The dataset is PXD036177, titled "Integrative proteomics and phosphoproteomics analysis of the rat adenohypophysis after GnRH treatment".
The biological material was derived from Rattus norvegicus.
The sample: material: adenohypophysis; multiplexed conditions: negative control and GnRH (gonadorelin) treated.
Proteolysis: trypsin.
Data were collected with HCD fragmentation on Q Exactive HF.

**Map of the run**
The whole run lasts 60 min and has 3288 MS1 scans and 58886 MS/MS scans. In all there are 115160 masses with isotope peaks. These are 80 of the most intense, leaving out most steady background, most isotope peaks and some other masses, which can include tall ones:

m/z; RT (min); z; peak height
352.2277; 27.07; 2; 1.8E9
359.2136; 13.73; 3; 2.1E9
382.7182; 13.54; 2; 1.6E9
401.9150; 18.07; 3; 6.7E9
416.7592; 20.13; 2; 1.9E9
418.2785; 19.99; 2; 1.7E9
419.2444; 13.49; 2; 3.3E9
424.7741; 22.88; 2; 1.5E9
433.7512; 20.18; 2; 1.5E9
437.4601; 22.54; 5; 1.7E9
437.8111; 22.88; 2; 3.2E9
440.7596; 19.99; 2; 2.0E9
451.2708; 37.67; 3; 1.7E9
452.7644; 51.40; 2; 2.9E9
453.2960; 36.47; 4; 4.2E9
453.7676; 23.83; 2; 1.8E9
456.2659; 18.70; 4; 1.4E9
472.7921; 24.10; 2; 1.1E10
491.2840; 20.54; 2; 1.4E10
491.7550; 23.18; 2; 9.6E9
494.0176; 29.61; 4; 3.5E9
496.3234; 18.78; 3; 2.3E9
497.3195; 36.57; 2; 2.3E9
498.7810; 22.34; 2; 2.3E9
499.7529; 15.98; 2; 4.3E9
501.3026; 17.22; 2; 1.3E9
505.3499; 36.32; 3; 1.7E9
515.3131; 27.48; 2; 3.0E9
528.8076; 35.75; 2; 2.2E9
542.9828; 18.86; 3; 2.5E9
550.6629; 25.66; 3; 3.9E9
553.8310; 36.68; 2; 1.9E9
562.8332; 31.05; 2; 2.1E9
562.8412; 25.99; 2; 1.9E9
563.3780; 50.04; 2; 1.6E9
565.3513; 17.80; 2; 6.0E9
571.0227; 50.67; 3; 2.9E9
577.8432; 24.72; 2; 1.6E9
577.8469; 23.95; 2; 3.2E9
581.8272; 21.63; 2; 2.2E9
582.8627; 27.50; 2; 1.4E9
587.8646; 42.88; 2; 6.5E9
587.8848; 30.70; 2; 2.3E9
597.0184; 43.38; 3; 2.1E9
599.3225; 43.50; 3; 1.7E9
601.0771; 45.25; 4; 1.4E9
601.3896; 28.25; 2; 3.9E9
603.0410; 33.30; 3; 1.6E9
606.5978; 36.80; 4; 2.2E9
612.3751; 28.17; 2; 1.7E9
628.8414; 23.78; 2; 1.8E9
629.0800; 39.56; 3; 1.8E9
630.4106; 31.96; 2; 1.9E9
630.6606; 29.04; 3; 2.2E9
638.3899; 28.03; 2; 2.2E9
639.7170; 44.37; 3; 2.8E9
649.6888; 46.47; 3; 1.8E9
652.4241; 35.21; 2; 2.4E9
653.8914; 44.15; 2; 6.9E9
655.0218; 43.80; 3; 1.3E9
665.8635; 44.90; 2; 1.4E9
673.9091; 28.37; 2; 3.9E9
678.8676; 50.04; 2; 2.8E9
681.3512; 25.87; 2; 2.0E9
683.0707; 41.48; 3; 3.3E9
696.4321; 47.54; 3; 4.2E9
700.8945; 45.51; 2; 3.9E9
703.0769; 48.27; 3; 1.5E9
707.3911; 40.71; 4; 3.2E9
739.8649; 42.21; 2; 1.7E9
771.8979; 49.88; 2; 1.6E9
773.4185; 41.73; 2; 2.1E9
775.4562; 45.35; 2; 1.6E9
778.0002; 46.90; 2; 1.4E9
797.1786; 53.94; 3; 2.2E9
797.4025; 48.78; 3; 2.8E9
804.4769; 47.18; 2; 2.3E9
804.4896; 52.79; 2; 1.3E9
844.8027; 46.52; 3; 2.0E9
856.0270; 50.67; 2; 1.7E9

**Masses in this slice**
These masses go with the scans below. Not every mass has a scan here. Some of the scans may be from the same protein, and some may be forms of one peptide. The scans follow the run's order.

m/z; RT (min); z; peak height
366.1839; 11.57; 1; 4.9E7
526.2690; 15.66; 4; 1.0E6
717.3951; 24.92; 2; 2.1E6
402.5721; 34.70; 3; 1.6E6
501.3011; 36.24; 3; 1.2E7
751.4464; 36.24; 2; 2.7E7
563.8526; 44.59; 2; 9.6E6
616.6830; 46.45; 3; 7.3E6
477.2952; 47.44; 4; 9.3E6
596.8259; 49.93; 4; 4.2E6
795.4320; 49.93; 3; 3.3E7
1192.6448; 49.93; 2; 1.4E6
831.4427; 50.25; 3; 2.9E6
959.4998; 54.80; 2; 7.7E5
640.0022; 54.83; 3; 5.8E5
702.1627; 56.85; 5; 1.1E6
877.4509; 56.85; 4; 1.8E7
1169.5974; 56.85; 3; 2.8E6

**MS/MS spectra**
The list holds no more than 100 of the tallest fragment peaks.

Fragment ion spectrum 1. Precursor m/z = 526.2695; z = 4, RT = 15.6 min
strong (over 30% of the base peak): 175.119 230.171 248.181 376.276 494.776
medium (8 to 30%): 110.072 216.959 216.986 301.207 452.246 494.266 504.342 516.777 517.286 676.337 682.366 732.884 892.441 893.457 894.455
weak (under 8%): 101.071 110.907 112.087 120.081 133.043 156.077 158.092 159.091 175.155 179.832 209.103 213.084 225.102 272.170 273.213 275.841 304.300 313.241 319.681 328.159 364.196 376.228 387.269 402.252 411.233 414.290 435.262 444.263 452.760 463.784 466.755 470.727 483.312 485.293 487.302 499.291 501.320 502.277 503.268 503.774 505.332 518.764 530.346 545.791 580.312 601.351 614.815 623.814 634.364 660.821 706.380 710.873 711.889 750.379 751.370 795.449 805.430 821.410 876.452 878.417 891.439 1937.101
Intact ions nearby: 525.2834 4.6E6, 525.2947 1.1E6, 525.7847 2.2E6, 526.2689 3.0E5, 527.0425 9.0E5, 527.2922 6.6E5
Fragment ions:
ion	m/z
Q immonium	101.071
H immonium	110.072
C(cam) immonium	133.043
intact tag	230.171
b8^3	364.196
y1	376.276
b2	444.263
b6^2	466.755
y2-NH3	487.302
b7^2	502.277
b8^2	545.791
y3-NH3	601.351
b4	682.366
b5	795.449
Candidate peptides: {"(tmt)-VDTHIHASSC(cam)M(ox)NQK(tmt)": 0.99}

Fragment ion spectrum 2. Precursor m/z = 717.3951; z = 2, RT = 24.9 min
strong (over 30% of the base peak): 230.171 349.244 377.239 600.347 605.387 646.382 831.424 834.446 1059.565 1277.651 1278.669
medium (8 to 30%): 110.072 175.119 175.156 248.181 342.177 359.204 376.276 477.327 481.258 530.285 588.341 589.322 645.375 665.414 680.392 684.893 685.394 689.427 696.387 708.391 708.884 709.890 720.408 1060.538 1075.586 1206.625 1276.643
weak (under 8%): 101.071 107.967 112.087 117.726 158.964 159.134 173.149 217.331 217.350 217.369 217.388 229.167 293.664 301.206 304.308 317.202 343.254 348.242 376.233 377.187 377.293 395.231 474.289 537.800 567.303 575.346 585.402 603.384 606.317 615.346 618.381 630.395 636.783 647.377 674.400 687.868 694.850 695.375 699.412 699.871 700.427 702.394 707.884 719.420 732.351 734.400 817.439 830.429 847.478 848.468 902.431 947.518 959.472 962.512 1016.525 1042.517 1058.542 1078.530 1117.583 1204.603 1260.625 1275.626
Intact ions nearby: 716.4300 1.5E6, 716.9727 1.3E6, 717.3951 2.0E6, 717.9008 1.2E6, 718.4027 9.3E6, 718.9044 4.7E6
Fragment ions:
ion	m/z
Q immonium	101.071
R-NH3 immonium	112.087
y1	175.119
intact tag	230.171
b1	317.202
y3-NH3	342.177
y3	359.204
y5	600.347
prec-H2O^2	708.391
prec-NH3^2	708.884
b5	719.420
b6	834.446
b7	947.518
y9	1016.525
b8-NH3	1058.542
b8	1075.586
y10	1117.583
Candidate peptides: {"(tmt)-STSTLDIQPSR": 0.99}

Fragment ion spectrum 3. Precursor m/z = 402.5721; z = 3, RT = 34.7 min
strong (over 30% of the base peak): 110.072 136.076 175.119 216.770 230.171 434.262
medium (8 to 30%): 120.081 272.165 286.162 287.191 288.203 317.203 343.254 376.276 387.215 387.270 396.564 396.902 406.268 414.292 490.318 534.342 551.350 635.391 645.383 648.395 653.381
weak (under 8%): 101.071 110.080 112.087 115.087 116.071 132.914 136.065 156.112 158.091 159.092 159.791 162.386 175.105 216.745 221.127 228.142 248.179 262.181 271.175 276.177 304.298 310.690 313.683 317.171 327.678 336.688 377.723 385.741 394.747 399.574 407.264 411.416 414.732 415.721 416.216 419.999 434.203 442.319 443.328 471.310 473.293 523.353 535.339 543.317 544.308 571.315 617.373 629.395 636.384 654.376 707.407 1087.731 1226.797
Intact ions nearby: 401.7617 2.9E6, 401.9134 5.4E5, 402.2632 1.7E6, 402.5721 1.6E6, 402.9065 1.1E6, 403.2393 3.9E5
Fragment ions:
ion	m/z
H immonium	110.072
R-NH3 immonium	112.087
F immonium	120.081
y1-NH3	158.091
y1	175.119
intact tag	230.171
y2-NH3	271.175
b3^2	286.162
b1	287.191
y2	288.203
b4-H2O^2	327.678
b4^2	336.688
y6-H2O^2	377.723
y3	387.270
prec-H2O^3	396.564
prec-NH3^3	396.902
a2	406.268
b2	434.262
y4	534.342
a3	543.317
b3	571.315
y5-H2O	617.373
y5	635.391
Candidate peptides: {"(tmt)-GFHTFVLR": 0.99}

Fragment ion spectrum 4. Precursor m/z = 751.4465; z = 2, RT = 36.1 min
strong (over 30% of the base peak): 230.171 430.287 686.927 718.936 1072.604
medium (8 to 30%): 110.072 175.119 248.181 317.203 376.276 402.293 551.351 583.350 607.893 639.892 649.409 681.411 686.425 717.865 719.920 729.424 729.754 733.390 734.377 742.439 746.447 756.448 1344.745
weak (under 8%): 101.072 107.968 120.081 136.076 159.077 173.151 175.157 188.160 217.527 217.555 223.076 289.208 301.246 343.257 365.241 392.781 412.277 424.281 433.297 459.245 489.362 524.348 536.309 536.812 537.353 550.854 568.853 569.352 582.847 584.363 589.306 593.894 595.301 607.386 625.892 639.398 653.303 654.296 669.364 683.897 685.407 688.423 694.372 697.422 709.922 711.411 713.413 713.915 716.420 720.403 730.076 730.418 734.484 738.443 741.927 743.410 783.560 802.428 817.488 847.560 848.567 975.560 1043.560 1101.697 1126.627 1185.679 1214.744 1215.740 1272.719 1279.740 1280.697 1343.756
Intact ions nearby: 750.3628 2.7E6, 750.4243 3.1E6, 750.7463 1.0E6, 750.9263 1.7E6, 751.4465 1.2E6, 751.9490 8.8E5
Fragment ions:
ion	m/z
intact tag	230.171
a1	289.208
b1	317.203
y1	376.276
a2	402.293
b2-H2O	412.277
b2	430.287
y2	489.362
y8^2	536.812
b4	584.363
b5	685.407
y4-NH3	729.424
b6-H2O	738.443
prec-H2O^2	742.439
y4	746.447
b6	756.448
y5	817.488
y7	975.560
y8	1072.604
b9	1126.627
y9	1185.679
Candidate peptides: {"(tmt)-SLPGTAPC(cam)LK(tmt)": 0.99}

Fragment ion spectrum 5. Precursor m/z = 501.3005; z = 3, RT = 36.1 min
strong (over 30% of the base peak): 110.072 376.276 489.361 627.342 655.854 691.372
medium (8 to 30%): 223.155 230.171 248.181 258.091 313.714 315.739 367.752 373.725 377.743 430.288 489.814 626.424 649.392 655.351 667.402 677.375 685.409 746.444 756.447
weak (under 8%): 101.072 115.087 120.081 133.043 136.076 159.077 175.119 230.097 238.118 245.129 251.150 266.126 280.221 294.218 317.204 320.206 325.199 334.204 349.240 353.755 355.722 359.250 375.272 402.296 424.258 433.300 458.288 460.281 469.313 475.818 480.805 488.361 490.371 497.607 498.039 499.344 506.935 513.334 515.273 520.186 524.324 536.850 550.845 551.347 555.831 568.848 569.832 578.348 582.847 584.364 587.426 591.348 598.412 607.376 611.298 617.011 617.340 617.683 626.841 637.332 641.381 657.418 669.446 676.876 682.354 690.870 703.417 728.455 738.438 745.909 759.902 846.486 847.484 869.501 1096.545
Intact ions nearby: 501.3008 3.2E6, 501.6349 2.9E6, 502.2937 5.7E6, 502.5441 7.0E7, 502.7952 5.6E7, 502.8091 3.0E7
The same neutral mass as scan 4, in a different charge state and at about the same time. Recurring here: scan 4's b1, b2, b4, b5, b6, y1, y2 and y4.
Fragment ions:
ion	m/z
C(cam) immonium	133.043
intact tag	230.171
b1	317.204
y3^2	325.199
y1-NH3	359.250
y4^2	373.725
y1	376.276
a2	402.296
b2	430.288
y2	489.361
a3	499.344
b4	584.364
y3	649.392
a5	657.418
b5-H2O	667.402
b5	685.409
a6	728.455
b6-H2O	738.438
y4	746.444
b6	756.447
Candidate peptides: {"(tmt)-SLPGTAPC(cam)LK(tmt)": 0.99}

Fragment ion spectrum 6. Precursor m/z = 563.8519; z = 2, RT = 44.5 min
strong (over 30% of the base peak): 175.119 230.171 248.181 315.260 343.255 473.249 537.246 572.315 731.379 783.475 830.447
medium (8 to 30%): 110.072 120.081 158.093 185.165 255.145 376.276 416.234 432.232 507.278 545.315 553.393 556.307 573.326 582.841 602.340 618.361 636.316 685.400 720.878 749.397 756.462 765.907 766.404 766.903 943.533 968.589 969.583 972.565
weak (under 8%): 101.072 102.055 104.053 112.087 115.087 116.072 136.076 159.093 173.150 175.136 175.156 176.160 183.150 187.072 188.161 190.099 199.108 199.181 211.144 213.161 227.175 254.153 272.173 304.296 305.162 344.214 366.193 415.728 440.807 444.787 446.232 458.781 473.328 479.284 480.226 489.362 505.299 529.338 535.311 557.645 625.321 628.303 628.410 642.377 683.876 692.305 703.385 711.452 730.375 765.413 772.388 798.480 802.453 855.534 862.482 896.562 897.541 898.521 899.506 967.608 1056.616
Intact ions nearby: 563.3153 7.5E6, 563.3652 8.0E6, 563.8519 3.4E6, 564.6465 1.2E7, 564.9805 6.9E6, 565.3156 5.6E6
Fragment ions:
ion	m/z
Q immonium	101.072
R-NH3 immonium	112.087
y1-NH3	158.093
W immonium	159.093
y1	175.119
intact tag	230.171
y2-NH3	255.145
y2	272.173
b2	529.338
b3	628.410
y6	711.452
b4	756.462
b5	855.534
Candidate peptides: {"(tmt)-WLVQVPR": 0.90}
Likely also present: (tmt)-SDIGEVILVGGM(ox)TR/3 at m/z 564.65, with b2 432.232, y4 480.226, y5 537.246, b3 545.315, b4 602.340, y6 636.316, b5 731.379, y7 749.397, b6 830.447, y8 862.482, b7 943.533, b8 1056.616

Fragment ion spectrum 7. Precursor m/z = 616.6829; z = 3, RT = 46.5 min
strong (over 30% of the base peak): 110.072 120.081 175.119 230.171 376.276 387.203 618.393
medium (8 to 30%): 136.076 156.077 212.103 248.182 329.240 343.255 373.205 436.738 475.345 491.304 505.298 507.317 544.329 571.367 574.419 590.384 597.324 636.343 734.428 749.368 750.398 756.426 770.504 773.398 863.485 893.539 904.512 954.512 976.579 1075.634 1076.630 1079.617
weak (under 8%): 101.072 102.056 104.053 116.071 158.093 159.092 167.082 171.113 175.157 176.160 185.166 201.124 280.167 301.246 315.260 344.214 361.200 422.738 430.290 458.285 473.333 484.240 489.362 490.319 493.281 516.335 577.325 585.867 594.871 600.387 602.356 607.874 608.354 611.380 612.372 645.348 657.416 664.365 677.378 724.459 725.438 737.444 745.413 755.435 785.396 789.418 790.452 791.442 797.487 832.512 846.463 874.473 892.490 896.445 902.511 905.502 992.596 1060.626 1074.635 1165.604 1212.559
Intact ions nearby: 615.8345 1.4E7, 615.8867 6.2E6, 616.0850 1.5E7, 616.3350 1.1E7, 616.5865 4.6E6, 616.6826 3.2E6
Fragment ions:
ion	m/z
Q immonium	101.072
E immonium	102.056
M immonium	104.053
H immonium	110.072
F immonium	120.081
intact tag	230.171
y1	376.276
b4^2	387.203
b5^2	436.738
b6^2	493.281
b2	505.298
y2	507.317
a3	608.354
b3	636.343
y4	750.398
b4	773.398
y5-NH3	846.463
y5	863.485
y6	976.579
y7	1075.634
y7 iso1	1076.630
Candidate peptides: {"(tmt)-FQMHVLLNEMK(tmt)": 0.99}

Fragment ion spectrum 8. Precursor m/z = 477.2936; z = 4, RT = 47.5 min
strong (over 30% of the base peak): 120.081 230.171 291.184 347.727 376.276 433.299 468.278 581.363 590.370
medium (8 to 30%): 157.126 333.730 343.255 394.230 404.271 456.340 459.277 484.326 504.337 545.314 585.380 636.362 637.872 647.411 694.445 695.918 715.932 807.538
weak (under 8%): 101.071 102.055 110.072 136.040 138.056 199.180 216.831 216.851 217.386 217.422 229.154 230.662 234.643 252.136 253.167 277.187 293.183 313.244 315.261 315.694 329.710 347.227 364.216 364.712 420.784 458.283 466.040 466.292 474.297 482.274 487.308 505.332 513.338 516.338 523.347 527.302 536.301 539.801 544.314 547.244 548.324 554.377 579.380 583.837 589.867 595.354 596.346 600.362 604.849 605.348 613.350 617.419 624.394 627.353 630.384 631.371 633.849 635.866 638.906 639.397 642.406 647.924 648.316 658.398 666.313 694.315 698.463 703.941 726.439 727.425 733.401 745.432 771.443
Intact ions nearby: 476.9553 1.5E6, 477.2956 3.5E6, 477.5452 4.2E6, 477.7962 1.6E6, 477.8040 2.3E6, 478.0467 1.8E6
Fragment ions:
ion	m/z
E immonium	102.055
intact tag	230.171
a1	315.261
y4^2	315.694
b1	343.255
y5^2	364.216
y1	376.276
y2	433.299
b2	456.340
int. LRPD	482.274
b6^2	484.326
y3	516.338
y8-NH3^2	539.801
b8-H2O^2	581.363
b3	585.380
b8^2	590.370
y9-NH3^2	596.346
y9^2	604.849
y9^2 iso1	605.348
y4-NH3	613.350
y4	630.384
b9^2	638.906
b10^2	695.918
b4	698.463
y5	727.425
Candidate peptides: {"(tmt)-ILELLRPDPNT(-h2o)GK(tmt)": 0.90}

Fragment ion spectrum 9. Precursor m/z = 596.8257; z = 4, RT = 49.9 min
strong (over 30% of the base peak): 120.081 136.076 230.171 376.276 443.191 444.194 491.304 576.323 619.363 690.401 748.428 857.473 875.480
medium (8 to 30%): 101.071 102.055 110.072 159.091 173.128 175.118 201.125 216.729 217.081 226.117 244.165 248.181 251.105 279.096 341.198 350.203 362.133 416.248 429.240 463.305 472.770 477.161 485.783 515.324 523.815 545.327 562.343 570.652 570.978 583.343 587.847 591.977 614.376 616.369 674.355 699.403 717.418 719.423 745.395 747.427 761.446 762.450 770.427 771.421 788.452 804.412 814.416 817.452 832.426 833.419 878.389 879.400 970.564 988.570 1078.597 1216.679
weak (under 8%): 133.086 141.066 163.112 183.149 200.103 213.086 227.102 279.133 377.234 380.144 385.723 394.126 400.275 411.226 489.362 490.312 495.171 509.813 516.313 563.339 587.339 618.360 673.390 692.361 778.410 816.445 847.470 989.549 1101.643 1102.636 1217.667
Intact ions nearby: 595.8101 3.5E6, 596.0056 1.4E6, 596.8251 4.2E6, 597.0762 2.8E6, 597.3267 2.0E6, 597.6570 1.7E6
Fragment ions:
ion	m/z
Y immonium	136.076
W immonium	159.091
int. AGA	200.103
intact tag	230.171
int. YDT-H2O	362.133
y1	376.276
int. YDT	380.144
int. DYD	394.126
b1	416.248
y2	491.304
int. DYDT	495.171
b2	515.324
y3	562.343
b3	616.369
y4	619.363
y5	690.401
b4-H2O	699.403
b4	717.418
b5	788.452
b6-H2O	857.473
b6	875.480
b7-H2O	970.564
b7	988.570
b8	1101.643
b9	1216.679
Candidate peptides: {"(tmt)-WVTTASLLDYDTVAGADK(tmt)": 0.99}

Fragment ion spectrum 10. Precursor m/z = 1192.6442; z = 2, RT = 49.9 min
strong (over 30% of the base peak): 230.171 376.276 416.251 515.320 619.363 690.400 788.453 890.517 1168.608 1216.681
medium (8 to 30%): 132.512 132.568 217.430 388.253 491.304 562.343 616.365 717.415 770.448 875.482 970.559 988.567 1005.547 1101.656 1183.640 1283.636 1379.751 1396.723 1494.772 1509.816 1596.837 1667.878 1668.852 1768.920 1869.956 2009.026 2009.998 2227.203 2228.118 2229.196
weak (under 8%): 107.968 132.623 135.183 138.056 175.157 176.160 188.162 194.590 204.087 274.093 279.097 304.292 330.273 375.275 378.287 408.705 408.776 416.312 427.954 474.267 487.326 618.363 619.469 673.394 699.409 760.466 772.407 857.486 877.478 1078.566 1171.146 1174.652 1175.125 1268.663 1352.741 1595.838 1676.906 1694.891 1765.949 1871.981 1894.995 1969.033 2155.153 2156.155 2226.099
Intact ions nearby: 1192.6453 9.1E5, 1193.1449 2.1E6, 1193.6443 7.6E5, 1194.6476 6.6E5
The same neutral mass as scan 9, at another charge and at about the same time. Shared peaks include scan 9's b7, b8, b9, y1, y2, y3, y4 and y5.
Fragment ions:
ion	m/z
intact tag	230.171
int. DY	279.097
y1	376.276
a1	388.253
b1	416.251
a2	487.326
y2	491.304
b2	515.320
y3	562.343
b3	616.365
y4	619.363
y5	690.400
b4-H2O	699.409
b4	717.415
b5-H2O	770.448
b5	788.453
b6-H2O	857.486
b6	875.482
y7	890.517
b7-H2O	970.559
b7	988.567
y8	1005.547
b8	1101.656
y9	1168.608
prec-H2O^2	1183.640
b9	1216.681
y10	1283.636
b10	1379.751
y11	1396.723
b11	1494.772
y12	1509.816
b12	1595.838
y13	1596.837
y14	1667.878
b13	1694.891
y15	1768.920
y16	1869.956
y17	1969.033
b17	2009.026
Candidate peptides: {"(tmt)-WVTTASLLDYDTVAGADK(tmt)": 0.99}

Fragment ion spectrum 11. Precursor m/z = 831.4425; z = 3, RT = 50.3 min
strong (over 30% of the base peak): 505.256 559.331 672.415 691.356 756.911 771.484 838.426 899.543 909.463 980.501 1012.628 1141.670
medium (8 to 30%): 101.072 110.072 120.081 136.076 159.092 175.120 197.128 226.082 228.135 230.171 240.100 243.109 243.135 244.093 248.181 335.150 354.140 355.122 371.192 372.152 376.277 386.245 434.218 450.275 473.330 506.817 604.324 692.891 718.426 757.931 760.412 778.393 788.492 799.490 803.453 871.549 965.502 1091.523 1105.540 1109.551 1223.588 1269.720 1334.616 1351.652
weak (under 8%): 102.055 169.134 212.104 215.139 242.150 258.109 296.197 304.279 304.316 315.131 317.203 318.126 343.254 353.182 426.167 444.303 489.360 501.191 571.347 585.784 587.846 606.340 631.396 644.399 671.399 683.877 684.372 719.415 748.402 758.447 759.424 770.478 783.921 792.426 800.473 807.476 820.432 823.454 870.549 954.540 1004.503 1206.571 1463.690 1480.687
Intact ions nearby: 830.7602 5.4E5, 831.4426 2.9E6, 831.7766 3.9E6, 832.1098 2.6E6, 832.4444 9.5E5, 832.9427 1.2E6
Fragment ions:
ion	m/z
Q immonium	101.072
E immonium	102.055
F immonium	120.081
y1	175.120
int. LE-CO	215.139
int. NE-H2O	226.082
int. VQ	228.135
intact tag	230.171
int. EQ-H2O	240.100
int. QL	242.150
int. QN	243.109
int. LE	243.135
int. NE	244.093
int. EQ	258.109
int. NEA	315.131
y2-NH3	318.126
y2	335.150
int. QLE-H2O	353.182
int. EQN-H2O	354.140
int. QLE	371.192
int. EQN	372.152
y3	434.218
b2	444.303
int. EQNE	501.191
y4	505.256
b3	559.331
y5	604.324
b4	672.415
y6	691.356
b5	771.484
y7	838.426
a6	871.549
b6	899.543
y8	909.463
y9	980.501
b7	1012.628
y10	1109.551
b8	1141.670
y11-NH3	1206.571
y11	1223.588
b9	1269.720
y12-NH3	1334.616
y12	1351.652
y13	1480.687
Candidate peptides: {"(tmt)-TLDLVQLEQNEAAFSVAVC(cam)R": 0.98}

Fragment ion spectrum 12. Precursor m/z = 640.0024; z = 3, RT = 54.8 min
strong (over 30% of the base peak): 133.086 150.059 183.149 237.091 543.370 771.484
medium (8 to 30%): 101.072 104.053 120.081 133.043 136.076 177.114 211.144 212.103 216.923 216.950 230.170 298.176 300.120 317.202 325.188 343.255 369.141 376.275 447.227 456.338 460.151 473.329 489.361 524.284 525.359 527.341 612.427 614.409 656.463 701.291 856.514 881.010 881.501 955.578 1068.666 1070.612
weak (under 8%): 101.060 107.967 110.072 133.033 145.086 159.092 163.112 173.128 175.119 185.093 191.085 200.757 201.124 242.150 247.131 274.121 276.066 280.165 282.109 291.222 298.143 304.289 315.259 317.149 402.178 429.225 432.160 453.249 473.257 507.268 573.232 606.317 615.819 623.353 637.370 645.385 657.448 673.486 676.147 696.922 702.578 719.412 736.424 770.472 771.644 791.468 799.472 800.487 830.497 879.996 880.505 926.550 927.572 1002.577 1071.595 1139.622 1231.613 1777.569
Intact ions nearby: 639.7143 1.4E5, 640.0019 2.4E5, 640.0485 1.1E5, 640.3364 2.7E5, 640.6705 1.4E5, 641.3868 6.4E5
Fragment ions:
ion	m/z
Q immonium	101.072
M immonium	104.053
C(cam) immonium	133.043
y1	150.059
intact tag	230.170
y2	237.091
int. PLS-H2O	280.165
int. DPS-H2O	282.109
int. PLS	298.176
int. DPS	300.120
a1	315.259
b1	343.255
int. C(cam)LQ	402.178
y4-H2O	429.225
y4	447.227
b2	456.338
int. PSDC(cam)	460.151
b3-H2O	525.359
b3	543.370
int. PSDC(cam)L	573.232
b4	656.463
int. PSDC(cam)LQ	701.291
b5	771.484
a7	927.572
b7	955.578
b8	1070.612
Candidate peptides: {"(tmt)-IISLDPSDC(cam)LQPLSM": 0.99}

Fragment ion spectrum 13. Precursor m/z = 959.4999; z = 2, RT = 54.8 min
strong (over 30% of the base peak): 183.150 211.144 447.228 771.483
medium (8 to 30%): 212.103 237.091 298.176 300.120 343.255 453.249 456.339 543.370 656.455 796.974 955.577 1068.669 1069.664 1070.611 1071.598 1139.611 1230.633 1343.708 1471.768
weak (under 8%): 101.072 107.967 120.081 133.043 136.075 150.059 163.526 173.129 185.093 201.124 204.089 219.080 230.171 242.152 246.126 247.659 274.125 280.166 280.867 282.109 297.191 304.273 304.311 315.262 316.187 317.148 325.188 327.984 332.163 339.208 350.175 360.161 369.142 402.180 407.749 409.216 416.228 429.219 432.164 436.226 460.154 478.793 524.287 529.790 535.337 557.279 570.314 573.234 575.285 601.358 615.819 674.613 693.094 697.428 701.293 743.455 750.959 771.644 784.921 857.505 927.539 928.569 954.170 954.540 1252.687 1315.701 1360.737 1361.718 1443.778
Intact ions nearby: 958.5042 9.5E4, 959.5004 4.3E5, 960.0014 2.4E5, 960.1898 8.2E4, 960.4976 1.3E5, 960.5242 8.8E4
Same neutral mass as scan 12, in a different charge state and at about the same time. The peaks in common include that scan's b2, b3, b4, b5, b7, y1, y2 and y4.
Fragment ions:
ion	m/z
Q immonium	101.072
C(cam) immonium	133.043
y1	150.059
int. IS-CO	173.129
int. PL-CO	183.150
int. PS	185.093
int. IS	201.124
int. PL	211.144
y2-H2O	219.080
intact tag	230.171
y2	237.091
int. LQ	242.152
int. PLS-H2O	280.166
int. DPS-H2O	282.109
int. PLS	298.176
int. DPS	300.120
a1	315.262
y3-H2O	332.163
b1	343.255
y3	350.175
int. C(cam)LQ	402.180
y4-H2O	429.219
y4	447.228
b2	456.339
int. PSDC(cam)	460.154
b3	543.370
y5-H2O	557.279
int. PSDC(cam)L	573.234
y5	575.285
b4	656.455
int. PSDC(cam)LQ	701.293
b5	771.483
b7	955.577
b9	1230.633
b10	1343.708
a11	1443.778
b11	1471.768
Candidate peptides: {"(tmt)-IISLDPSDC(cam)LQPLSM": 0.99}

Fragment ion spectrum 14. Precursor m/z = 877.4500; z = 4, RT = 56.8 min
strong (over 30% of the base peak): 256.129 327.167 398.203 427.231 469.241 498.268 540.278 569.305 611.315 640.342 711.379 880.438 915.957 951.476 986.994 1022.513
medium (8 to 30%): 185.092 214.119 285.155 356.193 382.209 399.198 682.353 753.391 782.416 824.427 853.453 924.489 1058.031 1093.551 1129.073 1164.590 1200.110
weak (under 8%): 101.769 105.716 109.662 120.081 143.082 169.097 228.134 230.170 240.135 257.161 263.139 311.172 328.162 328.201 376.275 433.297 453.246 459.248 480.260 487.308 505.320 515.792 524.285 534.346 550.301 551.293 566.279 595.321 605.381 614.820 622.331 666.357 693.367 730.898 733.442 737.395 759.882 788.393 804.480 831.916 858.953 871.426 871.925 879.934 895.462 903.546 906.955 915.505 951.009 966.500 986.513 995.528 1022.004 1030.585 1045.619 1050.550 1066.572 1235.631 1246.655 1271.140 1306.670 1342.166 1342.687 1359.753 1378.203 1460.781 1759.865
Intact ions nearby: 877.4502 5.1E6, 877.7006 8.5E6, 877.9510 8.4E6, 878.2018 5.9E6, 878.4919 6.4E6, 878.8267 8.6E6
Fragment ions:
ion	m/z
int. AA	143.082
int. AP	169.097
b2	185.092
int. AAA	214.119
a3	228.134
intact tag	230.170
int. AAP	240.135
b3	256.129
int. AAAA	285.155
int. AAAP	311.172
b4	327.167
y1	376.275
b5	398.203
b6	469.241
y2-H2O	487.308
y2	505.320
b7	540.278
b8	611.315
b9	682.353
b10	753.391
y12^2	759.882
y13^2	788.393
b11	824.427
y14^2	831.916
y15-NH3^2	871.925
y15^2	880.438
b12	895.462
y5	903.546
y16-H2O^2	906.955
y16^2	915.957
y17^2	951.476
b13	966.500
y18^2	986.994
y19^2	1022.513
y20^2	1058.031
y21^2	1093.551
y22^2	1129.073
y23^2	1164.590
y24^2	1200.110
y25^2	1235.631
y26^2	1271.140
y27^2	1306.670
y15	1759.865
Candidate peptides: {"(ac)-AAAAAAAAAAAAAAAAAAAAAAAAPSGGGGGEEERLEEK(tmt)": 0.99}

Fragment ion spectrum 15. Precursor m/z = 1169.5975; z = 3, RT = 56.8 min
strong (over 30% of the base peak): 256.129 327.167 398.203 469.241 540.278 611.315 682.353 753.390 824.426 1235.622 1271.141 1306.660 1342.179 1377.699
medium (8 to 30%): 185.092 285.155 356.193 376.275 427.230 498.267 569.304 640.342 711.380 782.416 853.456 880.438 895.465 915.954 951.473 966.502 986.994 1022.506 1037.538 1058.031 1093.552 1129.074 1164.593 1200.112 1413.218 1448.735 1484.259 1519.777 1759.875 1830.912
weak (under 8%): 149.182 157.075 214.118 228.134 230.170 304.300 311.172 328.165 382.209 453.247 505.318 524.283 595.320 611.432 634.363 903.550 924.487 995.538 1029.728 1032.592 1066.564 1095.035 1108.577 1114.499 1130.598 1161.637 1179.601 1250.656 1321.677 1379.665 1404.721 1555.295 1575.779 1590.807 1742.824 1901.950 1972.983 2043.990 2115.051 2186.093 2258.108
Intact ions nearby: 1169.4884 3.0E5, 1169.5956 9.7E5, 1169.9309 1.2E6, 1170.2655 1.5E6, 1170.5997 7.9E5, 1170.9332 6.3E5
Same neutral mass as scan 14, at another charge and at about the same time. Recurring here: that scan's y20^2, y21^2, y22^2, y23^2, y24^2, y25^2, y26^2 and y27^2.
Fragment ions:
ion	m/z
b2	185.092
int. AAA	214.118
a3	228.134
intact tag	230.170
b3	256.129
int. AAAA	285.155
int. AAAP	311.172
b4	327.167
y1	376.275
b5	398.203
b6	469.241
y2	505.318
b7	540.278
b8	611.315
y3	634.363
b9	682.353
b10	753.390
b11	824.426
y15^2	880.438
b12	895.465
y5	903.550
y16^2	915.954
y17^2	951.473
b13	966.502
y18^2	986.994
y19^2	1022.506
y6	1032.592
b14	1037.538
y20^2	1058.031
y21^2	1093.552
b15	1108.577
y22^2	1129.074
y7	1161.637
y23^2	1164.593
b16	1179.601
y24^2	1200.112
y25^2	1235.622
b17	1250.656
y26^2	1271.141
y27^2	1306.660
b18	1321.677
y28^2	1342.179
y29^2	1377.699
y10	1404.721
y30^2	1413.218
y31^2	1448.735
y32^2	1484.259
y33^2	1519.777
y34^2	1555.295
y13	1575.779
y35^2	1590.807
y15-NH3	1742.824
y15	1759.875
y16	1830.912
y17	1901.950
y18	1972.983
y20	2115.051
y21	2186.093
Candidate peptides: {"(ac)-AAAAAAAAAAAAAAAAAAAAAAAAPSGGGGGEEERLEEK(tmt)": 0.99}

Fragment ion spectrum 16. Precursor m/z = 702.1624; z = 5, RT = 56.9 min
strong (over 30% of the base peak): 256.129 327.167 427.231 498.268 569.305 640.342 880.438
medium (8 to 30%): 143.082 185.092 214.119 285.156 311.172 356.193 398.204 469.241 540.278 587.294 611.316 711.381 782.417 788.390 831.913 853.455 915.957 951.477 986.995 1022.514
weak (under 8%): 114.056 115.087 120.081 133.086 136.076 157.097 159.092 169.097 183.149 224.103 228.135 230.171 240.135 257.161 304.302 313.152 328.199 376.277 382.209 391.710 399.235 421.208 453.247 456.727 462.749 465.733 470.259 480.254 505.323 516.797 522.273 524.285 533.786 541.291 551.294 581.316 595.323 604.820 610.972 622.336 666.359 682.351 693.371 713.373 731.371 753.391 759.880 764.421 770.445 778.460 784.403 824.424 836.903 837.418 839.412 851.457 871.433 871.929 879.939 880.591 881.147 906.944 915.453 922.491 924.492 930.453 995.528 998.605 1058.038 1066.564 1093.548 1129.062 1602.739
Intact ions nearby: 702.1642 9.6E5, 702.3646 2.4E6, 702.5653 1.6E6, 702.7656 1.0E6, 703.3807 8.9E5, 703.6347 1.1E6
The same neutral mass as scan 14, at another charge and at about the same time. Shared peaks include scan 14's y15^2, y16^2, y17^2, y18^2, y19^2, y20^2, y21^2 and y22^2.
Fragment ions:
ion	m/z
b1	114.056
int. AA-CO	115.087
int. AA	143.082
a2	157.097
int. AP	169.097
b2	185.092
int. AAA	214.119
a3	228.135
intact tag	230.171
int. AAP	240.135
b3	256.129
int. AAAA	285.156
int. AAAP	311.172
int. APSG	313.152
b4	327.167
y1	376.277
b5	398.204
int. ERL	399.235
b6	469.241
y2	505.323
y6^2	516.797
b7-H2O	522.273
b7	540.278
y7^2	581.316
y15^3	587.294
y16^3	610.972
b8	611.316
b9	682.351
y11^2	731.371
b10	753.391
y12^2	759.880
y13^2	788.390
b11	824.424
y14^2	831.913
y27^3	871.433
y15-NH3^2	871.929
y15^2	880.438
y16-H2O^2	906.944
y16^2	915.957
y17^2	951.477
y18^2	986.995
y19^2	1022.514
y20^2	1058.038
y21^2	1093.548
y22^2	1129.062
Candidate peptides: {"(ac)-AAAAAAAAAAAAAAAAAAAAAAAAPSGGGGGEEERLEEK(tmt)": 0.99}

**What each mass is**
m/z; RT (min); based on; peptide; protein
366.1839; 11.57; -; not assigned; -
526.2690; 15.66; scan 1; (tmt)-VDTHIHASSC(cam)M(ox)NQK(tmt); Ampd2
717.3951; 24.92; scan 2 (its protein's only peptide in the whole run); (tmt)-STSTLDIQPSR; Dcaf5 (rests on one peptide)
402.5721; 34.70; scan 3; (tmt)-GFHTFVLR; Ampd2
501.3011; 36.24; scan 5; (tmt)-SLPGTAPC(cam)LK(tmt); Ampd2
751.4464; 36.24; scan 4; (tmt)-SLPGTAPC(cam)LK(tmt); Ampd2
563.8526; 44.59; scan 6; (tmt)-WLVQVPR; Ampd2
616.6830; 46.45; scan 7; (tmt)-FQMHVLLNEMK(tmt); Ampd2
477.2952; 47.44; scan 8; (tmt)-ILELLRPDPNT(-h2o)GK(tmt); Sf3b3
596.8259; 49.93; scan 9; (tmt)-WVTTASLLDYDTVAGADK(tmt); Sf3b3
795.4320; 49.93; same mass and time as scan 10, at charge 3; (tmt)-WVTTASLLDYDTVAGADK(tmt); Sf3b3
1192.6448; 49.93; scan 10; (tmt)-WVTTASLLDYDTVAGADK(tmt); Sf3b3
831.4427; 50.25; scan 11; (tmt)-TLDLVQLEQNEAAFSVAVC(cam)R; Sf3b3
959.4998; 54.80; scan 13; (tmt)-IISLDPSDC(cam)LQPLSM; Sf3b3
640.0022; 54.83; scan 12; (tmt)-IISLDPSDC(cam)LQPLSM; Sf3b3
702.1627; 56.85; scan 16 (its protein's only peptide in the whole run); (ac)-AAAAAAAAAAAAAAAAAAAAAAAAPSGGGGGEEERLEEK(tmt); Mecp2 (rests on one peptide)
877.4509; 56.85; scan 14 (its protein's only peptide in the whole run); (ac)-AAAAAAAAAAAAAAAAAAAAAAAAPSGGGGGEEERLEEK(tmt); Mecp2 (rests on one peptide)
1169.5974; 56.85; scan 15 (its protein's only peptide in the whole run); (ac)-AAAAAAAAAAAAAAAAAAAAAAAAPSGGGGGEEERLEEK(tmt); Mecp2 (rests on one peptide)

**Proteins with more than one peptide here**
- Scans 1, 3, 4, 5, 6 and 7: 5 peptides of AMP deaminase 2 (Ampd2, Q02356). These scans cover residues 45-54, 332-342, 361-374, 516-522 and 624-631 of its 824 residues.
- Scans 8, 9, 10, 11, 12 and 13: 4 peptides of Splicing factor 3B subunit 3 (Sf3b3, E9PT66). These scans cover residues 37-49, 616-630, 876-895 and 1032-1049 of its 1217 residues.